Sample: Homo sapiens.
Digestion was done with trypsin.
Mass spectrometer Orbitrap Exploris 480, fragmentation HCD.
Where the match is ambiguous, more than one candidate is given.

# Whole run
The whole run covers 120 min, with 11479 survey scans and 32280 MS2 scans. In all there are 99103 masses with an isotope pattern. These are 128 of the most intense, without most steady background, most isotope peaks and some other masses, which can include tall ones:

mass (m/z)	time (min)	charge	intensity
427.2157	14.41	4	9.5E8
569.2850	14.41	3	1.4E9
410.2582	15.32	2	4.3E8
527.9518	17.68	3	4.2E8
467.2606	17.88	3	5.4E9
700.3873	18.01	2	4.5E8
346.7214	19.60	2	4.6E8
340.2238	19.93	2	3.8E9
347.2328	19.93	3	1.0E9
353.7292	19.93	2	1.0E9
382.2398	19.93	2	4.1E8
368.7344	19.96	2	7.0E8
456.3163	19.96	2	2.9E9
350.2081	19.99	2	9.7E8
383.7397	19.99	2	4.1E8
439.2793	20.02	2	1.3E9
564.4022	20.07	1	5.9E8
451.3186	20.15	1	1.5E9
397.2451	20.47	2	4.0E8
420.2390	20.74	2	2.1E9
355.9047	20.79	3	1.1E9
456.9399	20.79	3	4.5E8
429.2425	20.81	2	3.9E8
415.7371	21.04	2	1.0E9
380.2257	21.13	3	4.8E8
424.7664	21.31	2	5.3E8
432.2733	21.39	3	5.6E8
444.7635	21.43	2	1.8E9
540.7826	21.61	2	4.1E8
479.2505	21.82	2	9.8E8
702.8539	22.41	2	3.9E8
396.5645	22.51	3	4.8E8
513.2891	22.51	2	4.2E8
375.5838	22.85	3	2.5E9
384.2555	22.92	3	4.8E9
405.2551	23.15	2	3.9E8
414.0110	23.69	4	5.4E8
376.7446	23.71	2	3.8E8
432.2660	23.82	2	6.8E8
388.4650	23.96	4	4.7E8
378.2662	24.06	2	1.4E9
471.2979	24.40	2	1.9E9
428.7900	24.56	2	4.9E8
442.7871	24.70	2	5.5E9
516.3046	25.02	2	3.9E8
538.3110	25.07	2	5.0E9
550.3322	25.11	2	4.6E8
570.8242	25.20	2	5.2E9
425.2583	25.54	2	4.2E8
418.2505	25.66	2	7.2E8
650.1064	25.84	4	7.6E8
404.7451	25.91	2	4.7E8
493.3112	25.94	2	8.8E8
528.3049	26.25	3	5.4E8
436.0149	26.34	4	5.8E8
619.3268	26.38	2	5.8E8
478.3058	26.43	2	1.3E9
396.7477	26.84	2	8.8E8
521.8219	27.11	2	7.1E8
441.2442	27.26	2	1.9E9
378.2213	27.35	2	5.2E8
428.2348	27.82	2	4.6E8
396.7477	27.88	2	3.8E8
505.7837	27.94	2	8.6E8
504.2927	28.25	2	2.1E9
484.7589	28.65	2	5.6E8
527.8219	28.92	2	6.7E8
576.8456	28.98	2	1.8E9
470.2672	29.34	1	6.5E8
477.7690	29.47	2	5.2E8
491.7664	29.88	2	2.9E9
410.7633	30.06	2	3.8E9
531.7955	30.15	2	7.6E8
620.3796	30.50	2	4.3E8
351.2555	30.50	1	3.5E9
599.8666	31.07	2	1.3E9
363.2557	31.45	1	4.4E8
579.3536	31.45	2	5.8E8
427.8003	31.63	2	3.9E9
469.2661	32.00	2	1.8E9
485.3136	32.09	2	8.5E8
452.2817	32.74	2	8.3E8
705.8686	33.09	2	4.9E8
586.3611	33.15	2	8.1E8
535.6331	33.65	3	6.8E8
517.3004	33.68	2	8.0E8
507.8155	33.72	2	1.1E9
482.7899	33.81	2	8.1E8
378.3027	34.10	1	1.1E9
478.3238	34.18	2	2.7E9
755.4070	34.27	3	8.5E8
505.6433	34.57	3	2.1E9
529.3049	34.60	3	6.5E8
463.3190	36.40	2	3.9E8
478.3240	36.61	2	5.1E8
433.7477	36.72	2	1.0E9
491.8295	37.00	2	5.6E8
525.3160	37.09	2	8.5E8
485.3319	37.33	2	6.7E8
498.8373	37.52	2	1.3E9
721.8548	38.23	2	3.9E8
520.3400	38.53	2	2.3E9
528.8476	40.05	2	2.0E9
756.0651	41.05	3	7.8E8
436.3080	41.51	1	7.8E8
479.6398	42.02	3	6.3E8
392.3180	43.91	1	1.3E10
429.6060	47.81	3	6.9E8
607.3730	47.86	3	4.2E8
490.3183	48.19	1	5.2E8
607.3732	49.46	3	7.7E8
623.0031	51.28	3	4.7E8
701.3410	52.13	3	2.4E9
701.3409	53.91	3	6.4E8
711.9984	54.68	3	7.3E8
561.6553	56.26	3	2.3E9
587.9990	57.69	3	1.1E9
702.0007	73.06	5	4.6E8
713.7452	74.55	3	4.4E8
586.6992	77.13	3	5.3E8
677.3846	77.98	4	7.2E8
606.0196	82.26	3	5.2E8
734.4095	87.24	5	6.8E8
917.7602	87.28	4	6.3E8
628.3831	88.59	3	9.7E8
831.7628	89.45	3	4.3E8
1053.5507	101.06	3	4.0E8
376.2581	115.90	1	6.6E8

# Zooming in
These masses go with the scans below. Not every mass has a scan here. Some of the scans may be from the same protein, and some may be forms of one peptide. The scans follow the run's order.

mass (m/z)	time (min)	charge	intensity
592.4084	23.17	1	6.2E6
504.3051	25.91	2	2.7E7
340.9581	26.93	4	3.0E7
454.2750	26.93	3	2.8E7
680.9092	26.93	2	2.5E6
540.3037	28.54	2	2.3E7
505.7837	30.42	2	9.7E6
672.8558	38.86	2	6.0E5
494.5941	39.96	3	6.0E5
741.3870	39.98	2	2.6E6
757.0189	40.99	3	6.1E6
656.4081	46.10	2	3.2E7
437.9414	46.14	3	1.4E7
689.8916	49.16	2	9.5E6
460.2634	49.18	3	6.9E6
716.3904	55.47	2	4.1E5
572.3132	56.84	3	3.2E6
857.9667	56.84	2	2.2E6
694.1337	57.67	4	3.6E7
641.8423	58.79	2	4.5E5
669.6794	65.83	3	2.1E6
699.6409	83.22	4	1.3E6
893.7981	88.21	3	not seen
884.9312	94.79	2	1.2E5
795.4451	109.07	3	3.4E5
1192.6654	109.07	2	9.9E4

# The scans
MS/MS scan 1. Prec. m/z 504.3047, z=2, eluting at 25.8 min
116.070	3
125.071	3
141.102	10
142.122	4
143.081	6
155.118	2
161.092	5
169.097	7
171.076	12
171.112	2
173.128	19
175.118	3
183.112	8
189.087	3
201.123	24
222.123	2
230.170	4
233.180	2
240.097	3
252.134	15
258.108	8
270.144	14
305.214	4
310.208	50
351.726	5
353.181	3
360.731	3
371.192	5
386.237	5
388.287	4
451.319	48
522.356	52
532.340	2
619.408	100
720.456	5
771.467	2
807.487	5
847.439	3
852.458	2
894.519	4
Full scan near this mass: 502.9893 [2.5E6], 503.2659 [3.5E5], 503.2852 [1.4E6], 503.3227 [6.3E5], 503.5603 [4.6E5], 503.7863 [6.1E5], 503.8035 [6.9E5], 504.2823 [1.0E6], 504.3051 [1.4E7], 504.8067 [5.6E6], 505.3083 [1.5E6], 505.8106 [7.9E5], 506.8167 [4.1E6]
Fragment annotation: int PA-CO (141.102), int ST-CO (161.092), int PA (169.097), int ST-H2O (171.076), a2 (173.128), b2-H2O (183.112), int ST (189.087), b2 (201.123), b3-H2O (270.144), whole tag (305.214), y4-H2O^2+ (351.726), y4^2+ (360.731), b4-H2O (371.192), y1 (451.319), y2 (522.356), y3 (619.408), y4 (720.456), y5 (807.487), y6 (894.519)
Candidates, best first:
1. ISSTPAK[+304.2071]	near certain
Protein: Basement membrane-specific heparan sulfate proteoglycan core protein (HSPG2, P98160)

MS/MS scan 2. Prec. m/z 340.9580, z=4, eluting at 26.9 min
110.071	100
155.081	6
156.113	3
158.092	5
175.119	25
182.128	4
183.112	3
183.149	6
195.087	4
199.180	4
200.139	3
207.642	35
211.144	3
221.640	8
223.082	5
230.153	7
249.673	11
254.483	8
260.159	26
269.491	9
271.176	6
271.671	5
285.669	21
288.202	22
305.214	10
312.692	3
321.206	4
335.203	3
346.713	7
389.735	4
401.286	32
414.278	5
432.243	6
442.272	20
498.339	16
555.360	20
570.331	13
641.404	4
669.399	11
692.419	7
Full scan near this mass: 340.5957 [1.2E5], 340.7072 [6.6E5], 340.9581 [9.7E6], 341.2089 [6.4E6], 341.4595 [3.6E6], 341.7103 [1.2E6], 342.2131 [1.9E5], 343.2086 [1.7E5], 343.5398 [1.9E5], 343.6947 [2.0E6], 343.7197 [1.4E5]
Fragment annotation: Imm-H (110.071), int GP (155.081), y1-NH3 (158.092), y1 (175.119), int PL-CO (183.149), int HG (195.087), int PL (211.144), b1^2+ (221.640), y4^2+ (249.673), b4^3+ (269.491), y2-NH3 (271.176), b2^2+ (285.669), y2 (288.202), whole tag (305.214), b3^2+ (335.203), y6^2+ (346.713), y3 (401.286), a1 (414.278), b5^2+ (432.243), b1 (442.272), y4 (498.339), y5 (555.360), b2 (570.331), a3 (641.404), b3 (669.399), y6 (692.419)
Candidates, best first:
1. [+304.2071]-HQVHGPLLR	near certain
Protein: Basement membrane-specific heparan sulfate proteoglycan core protein (HSPG2, P98160)

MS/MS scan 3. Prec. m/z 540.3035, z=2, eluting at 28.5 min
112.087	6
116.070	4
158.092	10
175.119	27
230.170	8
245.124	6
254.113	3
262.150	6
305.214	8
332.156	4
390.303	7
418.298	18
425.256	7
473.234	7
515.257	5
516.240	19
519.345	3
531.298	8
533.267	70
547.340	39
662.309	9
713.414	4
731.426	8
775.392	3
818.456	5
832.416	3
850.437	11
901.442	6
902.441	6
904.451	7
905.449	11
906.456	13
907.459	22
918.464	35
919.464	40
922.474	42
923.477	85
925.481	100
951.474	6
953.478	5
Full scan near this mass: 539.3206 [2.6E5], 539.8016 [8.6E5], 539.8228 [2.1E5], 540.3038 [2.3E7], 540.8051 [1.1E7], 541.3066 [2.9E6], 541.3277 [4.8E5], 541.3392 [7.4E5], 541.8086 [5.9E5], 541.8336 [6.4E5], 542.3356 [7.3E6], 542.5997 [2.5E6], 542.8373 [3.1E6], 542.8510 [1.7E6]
Fragment annotation: Imm-R-NH3 (112.087), y1-NH3 (158.092), y1 (175.119), y2-NH3 (245.124), y2 (262.150), whole tag (305.214), y3-NH3 (332.156), a1 (390.303), b1 (418.298), y5-H2O (515.257), y5-NH3 (516.240), a2 (519.345), precursor-H2O^2+ (531.298), y5 (533.267), b2 (547.340), y6 (662.309), b4-H2O (713.414), b4 (731.426), b5 (818.456)
Candidates, best first:
1. [+304.2071]-IEPSSSR	near certain
Protein: Basement membrane-specific heparan sulfate proteoglycan core protein (HSPG2, P98160)

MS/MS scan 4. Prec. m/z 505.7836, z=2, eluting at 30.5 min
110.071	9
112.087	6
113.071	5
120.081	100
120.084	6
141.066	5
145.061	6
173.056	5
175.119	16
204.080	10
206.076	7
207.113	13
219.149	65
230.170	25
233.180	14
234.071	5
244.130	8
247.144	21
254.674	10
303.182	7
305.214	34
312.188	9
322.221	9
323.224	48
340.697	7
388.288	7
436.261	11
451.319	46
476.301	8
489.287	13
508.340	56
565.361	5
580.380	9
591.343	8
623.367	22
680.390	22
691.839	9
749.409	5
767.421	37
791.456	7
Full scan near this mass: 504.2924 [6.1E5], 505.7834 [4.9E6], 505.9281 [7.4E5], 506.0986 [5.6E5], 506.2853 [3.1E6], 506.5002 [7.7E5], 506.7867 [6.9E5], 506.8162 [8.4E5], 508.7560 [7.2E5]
Fragment annotation: no ion series assigned
Candidates, best first: unknown

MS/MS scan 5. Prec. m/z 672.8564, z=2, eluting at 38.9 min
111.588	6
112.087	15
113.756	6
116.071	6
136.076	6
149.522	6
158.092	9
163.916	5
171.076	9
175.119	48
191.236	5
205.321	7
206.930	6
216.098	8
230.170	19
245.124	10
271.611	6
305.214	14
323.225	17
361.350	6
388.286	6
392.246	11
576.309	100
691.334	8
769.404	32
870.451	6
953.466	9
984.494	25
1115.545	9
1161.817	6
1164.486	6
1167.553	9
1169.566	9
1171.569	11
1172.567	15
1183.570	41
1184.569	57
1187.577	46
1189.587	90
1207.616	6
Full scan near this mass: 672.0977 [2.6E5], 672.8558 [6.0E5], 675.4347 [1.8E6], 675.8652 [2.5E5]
Fragment annotation: Imm-R-NH3 (112.087), Imm-Y (136.076), y1-NH3 (158.092), y1 (175.119), int TGG (216.098), y2-NH3 (245.124), whole tag (305.214), b1 (392.246), y6 (576.309), y7 (691.334), b4 (769.404), b5 (870.451), y9 (953.466), b7 (984.494)
Candidates, best first:
1. [+304.2071]-SYVDTGGVSR	near certain
Protein: Formin-like protein 1 (FMNL1, O95466)

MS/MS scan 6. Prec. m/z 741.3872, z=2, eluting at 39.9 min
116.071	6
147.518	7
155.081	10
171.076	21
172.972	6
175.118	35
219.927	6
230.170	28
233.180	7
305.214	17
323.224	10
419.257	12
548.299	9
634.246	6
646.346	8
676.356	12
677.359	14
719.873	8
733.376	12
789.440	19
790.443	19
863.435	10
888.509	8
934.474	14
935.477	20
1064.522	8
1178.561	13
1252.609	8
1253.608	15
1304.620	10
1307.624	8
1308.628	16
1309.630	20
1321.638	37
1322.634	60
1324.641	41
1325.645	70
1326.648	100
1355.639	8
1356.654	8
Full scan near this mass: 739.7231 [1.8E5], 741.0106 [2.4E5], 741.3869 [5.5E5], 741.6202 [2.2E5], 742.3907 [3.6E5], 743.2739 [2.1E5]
Fragment annotation: y1 (175.118), whole tag (305.214), b1 (419.257), b2 (548.299), b4 (676.356), b5 (789.440), b5 13C (790.443), y8 (863.435), b6 (888.509), y9 (934.474)
Candidates, best first:
1. [+304.2071]-NEAGIVSC[+57.0215]TAR	very likely
Protein: Palladin (PALLD, Q8WX93) (or a close relative)

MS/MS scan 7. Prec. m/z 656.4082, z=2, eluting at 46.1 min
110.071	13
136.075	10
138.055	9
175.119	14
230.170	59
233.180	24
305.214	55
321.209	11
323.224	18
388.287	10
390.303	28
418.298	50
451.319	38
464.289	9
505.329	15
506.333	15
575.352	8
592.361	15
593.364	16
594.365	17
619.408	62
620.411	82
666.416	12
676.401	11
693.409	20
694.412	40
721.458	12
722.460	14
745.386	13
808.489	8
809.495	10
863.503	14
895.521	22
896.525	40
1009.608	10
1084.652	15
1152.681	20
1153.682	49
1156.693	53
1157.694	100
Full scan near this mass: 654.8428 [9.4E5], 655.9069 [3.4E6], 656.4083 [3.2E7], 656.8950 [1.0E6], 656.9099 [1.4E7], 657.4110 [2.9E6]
Against scan 1, the neutral mass is about 304.21 Da heavier. The peaks in common include that scan's y1 and y3. Shifted by that mass: scan 1's b2 to 505.329.
Fragment annotation: whole tag (305.214), a1 (390.303), b1 (418.298), y1 (451.319), b2 (505.329), b3 (592.361), y3 (619.408), b4 (693.409)
Candidates, best first:
1. [+304.2071]-ISSTPAK[+304.2071]	very likely
Protein: Basement membrane-specific heparan sulfate proteoglycan core protein (HSPG2, P98160)

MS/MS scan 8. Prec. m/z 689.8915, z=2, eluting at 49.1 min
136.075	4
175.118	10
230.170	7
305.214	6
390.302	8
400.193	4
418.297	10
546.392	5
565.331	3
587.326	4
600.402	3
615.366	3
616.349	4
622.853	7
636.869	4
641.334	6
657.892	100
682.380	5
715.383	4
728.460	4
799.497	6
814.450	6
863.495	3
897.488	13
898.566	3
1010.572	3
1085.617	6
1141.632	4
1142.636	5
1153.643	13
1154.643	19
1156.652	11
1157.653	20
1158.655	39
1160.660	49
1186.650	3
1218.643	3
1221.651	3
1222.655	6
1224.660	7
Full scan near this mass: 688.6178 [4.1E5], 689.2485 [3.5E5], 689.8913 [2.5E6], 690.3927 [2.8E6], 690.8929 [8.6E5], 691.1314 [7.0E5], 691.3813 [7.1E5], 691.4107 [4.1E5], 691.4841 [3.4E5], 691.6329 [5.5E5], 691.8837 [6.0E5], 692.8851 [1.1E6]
Fragment annotation: y1 (175.118), whole tag (305.214), a1 (390.302), y3-NH3 (400.193), b1 (418.297), b2 (565.331), y5 (587.326), b3-CH4SO (600.402), precursor-CH4SO^2+ (657.892), y6 (715.383), b4-CH4SO (728.460), b5-CH4SO (799.497), y7 (814.450), b5 (863.495), y8-CH4SO (897.488), b6-CH4SO (898.566), b8-H2O (1186.650)
Candidates, best first:
1. [+304.2071]-LM[+15.9949]VQAVNQR	very likely
Protein: Palladin (PALLD, Q8WX93)

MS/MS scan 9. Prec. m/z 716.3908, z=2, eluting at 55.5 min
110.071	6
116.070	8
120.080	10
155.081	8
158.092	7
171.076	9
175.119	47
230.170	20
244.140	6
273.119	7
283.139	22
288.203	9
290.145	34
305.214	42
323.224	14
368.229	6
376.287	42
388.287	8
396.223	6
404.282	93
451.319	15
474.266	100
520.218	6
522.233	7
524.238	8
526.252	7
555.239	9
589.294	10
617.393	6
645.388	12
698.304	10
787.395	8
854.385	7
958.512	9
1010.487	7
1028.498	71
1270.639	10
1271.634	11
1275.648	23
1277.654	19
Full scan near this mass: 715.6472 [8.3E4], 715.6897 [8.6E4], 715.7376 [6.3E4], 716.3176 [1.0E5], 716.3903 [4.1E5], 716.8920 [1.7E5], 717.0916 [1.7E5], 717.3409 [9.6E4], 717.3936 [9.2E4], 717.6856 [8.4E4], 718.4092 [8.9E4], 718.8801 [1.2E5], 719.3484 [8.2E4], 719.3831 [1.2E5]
Fragment annotation: int PG (155.081), y1-NH3 (158.092), y1 (175.119), y2-NH3 (273.119), y2 (290.145), whole tag (305.214), a1 (376.287), b1 (404.282), y4 (474.266), int PGSPTN[+0.9840] (555.239), y5 (589.294), a4 (617.393), b4 (645.388), y7 (787.395), b7 (958.512), y10-H2O (1010.487), y10 (1028.498)
Candidates, best first:
1. [+304.2071]-VPGSPTN[+0.9840]LAN[+0.9840]R	near certain
Protein: Basement membrane-specific heparan sulfate proteoglycan core protein (HSPG2, P98160)

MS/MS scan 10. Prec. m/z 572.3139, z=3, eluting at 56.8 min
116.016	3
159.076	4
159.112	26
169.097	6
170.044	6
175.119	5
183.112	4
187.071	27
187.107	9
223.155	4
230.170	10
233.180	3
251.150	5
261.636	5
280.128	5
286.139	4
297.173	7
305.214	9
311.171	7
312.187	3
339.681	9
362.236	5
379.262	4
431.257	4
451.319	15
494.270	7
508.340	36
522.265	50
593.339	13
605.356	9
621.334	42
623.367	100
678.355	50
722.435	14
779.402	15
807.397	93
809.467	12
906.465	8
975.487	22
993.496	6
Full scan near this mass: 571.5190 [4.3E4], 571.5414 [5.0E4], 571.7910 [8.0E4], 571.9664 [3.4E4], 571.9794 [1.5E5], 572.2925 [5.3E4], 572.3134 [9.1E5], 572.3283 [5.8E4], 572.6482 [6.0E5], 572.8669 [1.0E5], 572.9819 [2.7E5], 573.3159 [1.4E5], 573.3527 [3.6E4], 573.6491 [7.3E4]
Fragment annotation: int GE-CO (159.076), int VS-CO (159.112), int VS-H2O (169.097), int GE (187.071), int VS (187.107), int VGE (286.139), whole tag (305.214), y3^2+ (312.187), b1 (362.236), y1 (451.319), a2 (494.270), y2 (508.340), b2 (522.265), a3 (593.339), y3-H2O (605.356), b3 (621.334), y3 (623.367), b4 (678.355), y4 (722.435), a5 (779.402), b5 (807.397), y5 (809.467), b6 (906.465), b7-H2O (975.487), b7 (993.496)
Candidates, best first:
1. [+304.2071]-GC[+57.0215]VGEVSVN[+0.9840]GK[+304.2071]	near certain
Protein: Basement membrane-specific heparan sulfate proteoglycan core protein (HSPG2, P98160)

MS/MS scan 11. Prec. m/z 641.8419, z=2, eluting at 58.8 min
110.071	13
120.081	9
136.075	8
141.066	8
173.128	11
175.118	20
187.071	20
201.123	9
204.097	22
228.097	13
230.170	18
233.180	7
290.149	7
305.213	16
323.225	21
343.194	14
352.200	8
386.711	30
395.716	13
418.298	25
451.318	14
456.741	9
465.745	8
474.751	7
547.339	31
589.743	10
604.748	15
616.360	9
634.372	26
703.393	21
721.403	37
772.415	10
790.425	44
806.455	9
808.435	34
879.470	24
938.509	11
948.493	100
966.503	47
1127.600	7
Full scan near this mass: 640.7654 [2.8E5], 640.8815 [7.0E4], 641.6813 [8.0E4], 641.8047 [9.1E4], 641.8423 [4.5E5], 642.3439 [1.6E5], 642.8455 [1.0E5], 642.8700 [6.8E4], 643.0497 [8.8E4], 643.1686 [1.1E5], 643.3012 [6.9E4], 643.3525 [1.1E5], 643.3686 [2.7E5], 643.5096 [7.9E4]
Fragment annotation: int SL-CO (173.128), y2-NH3 (187.071), int SL (201.123), y2 (204.097), whole tag (305.213), int ASLA (343.194), b1 (418.298), b2 (547.339), b3-H2O (616.360), b3 (634.372), b4-H2O (703.393), b4 (721.403), b5-H2O (790.425), b5 (808.435), b6 (879.470), a7 (938.509), b7-H2O (948.493), b7 (966.503)
Candidates, best first:
1. [+304.2071]-IESSSASLAN	near certain
Protein: Basement membrane-specific heparan sulfate proteoglycan core protein (HSPG2, P98160)

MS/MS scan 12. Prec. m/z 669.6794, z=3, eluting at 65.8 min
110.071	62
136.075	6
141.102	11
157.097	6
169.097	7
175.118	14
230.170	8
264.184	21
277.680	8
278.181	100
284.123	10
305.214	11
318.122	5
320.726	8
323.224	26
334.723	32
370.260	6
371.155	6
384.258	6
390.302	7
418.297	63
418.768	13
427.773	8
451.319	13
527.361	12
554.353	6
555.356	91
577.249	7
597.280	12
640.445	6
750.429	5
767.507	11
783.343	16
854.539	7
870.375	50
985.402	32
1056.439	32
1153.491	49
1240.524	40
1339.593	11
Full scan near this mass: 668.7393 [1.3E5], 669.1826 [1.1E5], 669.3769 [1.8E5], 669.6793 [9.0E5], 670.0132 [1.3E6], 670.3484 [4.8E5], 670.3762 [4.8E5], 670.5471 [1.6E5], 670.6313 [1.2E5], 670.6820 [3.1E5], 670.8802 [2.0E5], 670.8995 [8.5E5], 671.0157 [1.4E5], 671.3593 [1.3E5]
Fragment annotation: Imm-H (110.071), Imm-Y (136.075), int PA-CO (141.102), int PA (169.097), y1 (175.118), b2^2+ (278.181), int PAD (284.123), whole tag (305.214), y2-NH3 (318.122), b3^2+ (334.723), int SPAD (371.155), b4^2+ (384.258), a1 (390.302), b1 (418.297), b5-H2O^2+ (418.768), b5^2+ (427.773), a2 (527.361), b2 (555.356), y10^2+ (577.249), y4 (597.280), a3 (640.445), b4 (767.507), y6 (783.343), b5 (854.539), y7 (870.375), y8 (985.402), y9 (1056.439), y10 (1153.491), y11 (1240.524), y12 (1339.593)
Candidates, best first:
1. [+304.2071]-LHLVSPADSGEYVC[+57.0215]R	near certain
Protein: Basement membrane-specific heparan sulfate proteoglycan core protein (HSPG2, P98160)

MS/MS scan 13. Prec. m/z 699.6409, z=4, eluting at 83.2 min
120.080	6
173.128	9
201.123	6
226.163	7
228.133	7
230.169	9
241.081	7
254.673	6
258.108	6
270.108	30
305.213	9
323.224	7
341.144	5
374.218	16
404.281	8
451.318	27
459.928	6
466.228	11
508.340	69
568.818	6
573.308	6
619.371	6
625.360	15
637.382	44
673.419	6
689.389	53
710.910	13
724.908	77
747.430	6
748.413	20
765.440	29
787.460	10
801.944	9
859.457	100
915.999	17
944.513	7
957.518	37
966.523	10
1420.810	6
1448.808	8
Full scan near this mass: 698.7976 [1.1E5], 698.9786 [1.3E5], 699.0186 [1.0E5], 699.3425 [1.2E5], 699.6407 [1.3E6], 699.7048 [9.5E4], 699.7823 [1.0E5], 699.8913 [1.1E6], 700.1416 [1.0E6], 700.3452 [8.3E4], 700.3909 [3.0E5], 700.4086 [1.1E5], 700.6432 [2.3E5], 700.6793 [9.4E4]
Fragment annotation: Imm-F (120.080), int TV-CO (173.128), int TV (201.123), y1^2+ (226.163), int VQ (228.133), y2^2+ (254.673), int QE (258.108), int PGD (270.108), whole tag (305.213), int APGD (341.144), y4-H2O^2+ (374.218), y1 (451.318), b8^3+ (459.928), y2 (508.340), b6^2+ (568.818), b12^3+ (573.308), y3-H2O (619.371), b7^2+ (625.360), y3 (637.382), b8^2+ (689.389), b9^2+ (724.908), y4-H2O (747.430), y4-NH3 (748.413), y4 (765.440), b11^2+ (801.944), b12^2+ (859.457), b13^2+ (915.999), b14-H2O^2+ (957.518), b14^2+ (966.523), a9 (1420.810), b9 (1448.808)
Candidates, best first:
1. [+304.2071]-FFRPHFLQAPGDLTVQEGK[+304.2071]	near certain
Protein: Palladin (PALLD, Q8WX93)

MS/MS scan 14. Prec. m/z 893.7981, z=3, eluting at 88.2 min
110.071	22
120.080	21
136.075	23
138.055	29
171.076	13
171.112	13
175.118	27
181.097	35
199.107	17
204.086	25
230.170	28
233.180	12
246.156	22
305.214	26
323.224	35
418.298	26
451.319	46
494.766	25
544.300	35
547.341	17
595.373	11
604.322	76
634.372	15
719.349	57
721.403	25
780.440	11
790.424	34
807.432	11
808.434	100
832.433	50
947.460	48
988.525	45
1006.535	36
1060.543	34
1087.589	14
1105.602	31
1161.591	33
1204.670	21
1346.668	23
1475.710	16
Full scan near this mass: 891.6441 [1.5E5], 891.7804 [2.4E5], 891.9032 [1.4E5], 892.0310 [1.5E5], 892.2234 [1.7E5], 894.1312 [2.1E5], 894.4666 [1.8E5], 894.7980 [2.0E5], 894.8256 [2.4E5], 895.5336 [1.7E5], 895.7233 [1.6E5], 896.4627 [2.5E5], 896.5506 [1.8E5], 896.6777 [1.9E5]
Fragment annotation: int VA (171.112), y1 (175.118), int PT-H2O (181.097), int PT (199.107), y2 (246.156), whole tag (305.214), b1 (418.298), b2 (547.341), y5 (604.322), b3 (634.372), y6 (719.349), b4 (721.403), a5 (780.440), b5-H2O (790.424), b5 (808.434), y7 (832.433), y8 (947.460), b7-H2O (988.525), b7 (1006.535), y9 (1060.543), b8-H2O (1087.589), b8 (1105.602), y10 (1161.591), b9 (1204.670), y12 (1346.668), y13 (1475.710)
Candidates, best first:
1. [+304.2071]-IESSSPTVVEGQTLDLN[+0.9840]C[+57.0215]VVAR	near certain
Protein: Basement membrane-specific heparan sulfate proteoglycan core protein (HSPG2, P98160)

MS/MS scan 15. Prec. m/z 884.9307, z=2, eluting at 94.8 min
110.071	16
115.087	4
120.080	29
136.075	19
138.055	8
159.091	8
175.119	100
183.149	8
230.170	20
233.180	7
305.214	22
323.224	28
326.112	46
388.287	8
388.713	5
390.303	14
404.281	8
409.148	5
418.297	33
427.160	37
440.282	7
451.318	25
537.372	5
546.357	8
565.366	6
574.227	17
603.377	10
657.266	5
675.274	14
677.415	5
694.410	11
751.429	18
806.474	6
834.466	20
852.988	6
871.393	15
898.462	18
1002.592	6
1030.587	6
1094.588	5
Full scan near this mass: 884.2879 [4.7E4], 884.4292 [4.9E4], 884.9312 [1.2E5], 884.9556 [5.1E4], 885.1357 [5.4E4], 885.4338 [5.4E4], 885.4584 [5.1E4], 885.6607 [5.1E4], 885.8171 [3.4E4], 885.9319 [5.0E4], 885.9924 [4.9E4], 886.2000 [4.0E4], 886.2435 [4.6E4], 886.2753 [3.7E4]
Fragment annotation: Imm-F (120.080), y1 (175.119), whole tag (305.214), y2 (326.112), a1 (390.303), y3-H2O (409.148), b1 (418.297), y3 (427.160), a2 (537.372), b2 (565.366), y4 (574.227), y5-H2O (657.266), y5 (675.274), b3 (694.410), b4 (751.429), b5-CH4SO (834.466), y7 (871.393), b5 (898.462), b7-CH4SO (1030.587), b7 (1094.588)
Candidates, best first:
1. [+304.2071]-IFEGM[+15.9949]PVTFTC[+47.9847]R	very likely
Protein: Palladin (PALLD, Q8WX93)

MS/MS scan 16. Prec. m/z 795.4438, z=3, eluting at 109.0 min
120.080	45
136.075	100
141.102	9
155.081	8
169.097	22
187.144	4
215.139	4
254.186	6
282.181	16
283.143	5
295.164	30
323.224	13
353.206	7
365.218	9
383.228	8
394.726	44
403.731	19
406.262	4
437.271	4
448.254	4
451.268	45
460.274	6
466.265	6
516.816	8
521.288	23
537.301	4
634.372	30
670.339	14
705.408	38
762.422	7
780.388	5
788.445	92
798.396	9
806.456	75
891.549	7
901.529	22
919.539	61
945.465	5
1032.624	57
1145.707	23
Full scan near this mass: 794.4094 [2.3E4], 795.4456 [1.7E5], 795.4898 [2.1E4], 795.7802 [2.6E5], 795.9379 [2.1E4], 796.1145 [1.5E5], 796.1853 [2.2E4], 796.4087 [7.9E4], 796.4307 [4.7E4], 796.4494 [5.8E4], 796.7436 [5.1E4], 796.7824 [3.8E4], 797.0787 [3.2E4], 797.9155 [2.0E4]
Fragment annotation: Imm-F (120.080), Imm-Y (136.075), int PA-CO (141.102), int PA (169.097), int TL-CO (187.144), int TL (215.139), int IPA (282.181), y2 (295.164), int PAIT (383.228), b1 (406.262), b2 (521.288), b3 (634.372), b4 (705.408), b5-H2O (788.445), b5 (806.456), a6 (891.549), b6-H2O (901.529), b6 (919.539), b7 (1032.624), b8 (1145.707)
Candidates, best first:
1. [+304.2071]-TDIATLLIPAITTADAGFYL	very likely
Protein: Basement membrane-specific heparan sulfate proteoglycan core protein (HSPG2, P98160)

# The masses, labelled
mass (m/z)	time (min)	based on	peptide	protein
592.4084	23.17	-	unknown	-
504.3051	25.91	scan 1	ISSTPAK[+304.2071]	HSPG2
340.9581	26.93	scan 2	[+304.2071]-HQVHGPLLR	HSPG2
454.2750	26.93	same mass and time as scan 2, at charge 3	[+304.2071]-HQVHGPLLR	HSPG2
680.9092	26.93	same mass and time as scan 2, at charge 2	[+304.2071]-HQVHGPLLR	HSPG2
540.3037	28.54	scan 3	[+304.2071]-IEPSSSR	HSPG2
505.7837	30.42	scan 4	unknown	-
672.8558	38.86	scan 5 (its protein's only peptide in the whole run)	[+304.2071]-SYVDTGGVSR	FMNL1 (rests on one peptide)
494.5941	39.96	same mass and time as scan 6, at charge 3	[+304.2071]-NEAGIVSC[+57.0215]TAR	PALLD (or a close relative)
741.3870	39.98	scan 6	[+304.2071]-NEAGIVSC[+57.0215]TAR	PALLD (or a close relative)
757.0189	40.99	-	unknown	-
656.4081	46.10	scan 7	[+304.2071]-ISSTPAK[+304.2071]	HSPG2
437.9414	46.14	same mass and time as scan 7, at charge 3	[+304.2071]-ISSTPAK[+304.2071]	HSPG2
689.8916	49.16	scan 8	[+304.2071]-LM[+15.9949]VQAVNQR	PALLD
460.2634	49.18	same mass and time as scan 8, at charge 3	[+304.2071]-LM[+15.9949]VQAVNQR	PALLD
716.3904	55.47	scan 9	[+304.2071]-VPGSPTN[+0.9840]LAN[+0.9840]R	HSPG2
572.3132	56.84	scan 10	[+304.2071]-GC[+57.0215]VGEVSVN[+0.9840]GK[+304.2071]	HSPG2
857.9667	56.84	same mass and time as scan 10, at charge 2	[+304.2071]-GC[+57.0215]VGEVSVN[+0.9840]GK[+304.2071]	HSPG2
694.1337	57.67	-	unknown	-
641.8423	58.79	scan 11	[+304.2071]-IESSSASLAN	HSPG2
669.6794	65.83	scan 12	[+304.2071]-LHLVSPADSGEYVC[+57.0215]R	HSPG2
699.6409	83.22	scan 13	[+304.2071]-FFRPHFLQAPGDLTVQEGK[+304.2071]	PALLD
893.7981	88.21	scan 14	[+304.2071]-IESSSPTVVEGQTLDLN[+0.9840]C[+57.0215]VVAR	HSPG2
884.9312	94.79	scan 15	[+304.2071]-IFEGM[+15.9949]PVTFTC[+47.9847]R	PALLD
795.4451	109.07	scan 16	[+304.2071]-TDIATLLIPAITTADAGFYL	HSPG2
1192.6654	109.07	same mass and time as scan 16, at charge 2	[+304.2071]-TDIATLLIPAITTADAGFYL	HSPG2

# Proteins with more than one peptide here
- Scans 1, 2, 3, 7, 9, 10, 11, 12, 14 and 16: 9 peptides of Basement membrane-specific heparan sulfate proteoglycan core protein (HSPG2, P98160). These scans cover residues 2005-2024, 2538-2547, 2634-2655, 2831-2837, 2871-2879, 2978-2992, 3149-3155, 3709-3719 and 4075-4085 of its 4391 residues.
- Scans 6, 8, 13 and 15: 4 peptides of Palladin (PALLD, Q8WX93). These scans cover residues 1012-1023, 1090-1098, 1132-1150 and 1312-1322 of its 1383 residues. 1 of the peptides could also come from a close relative.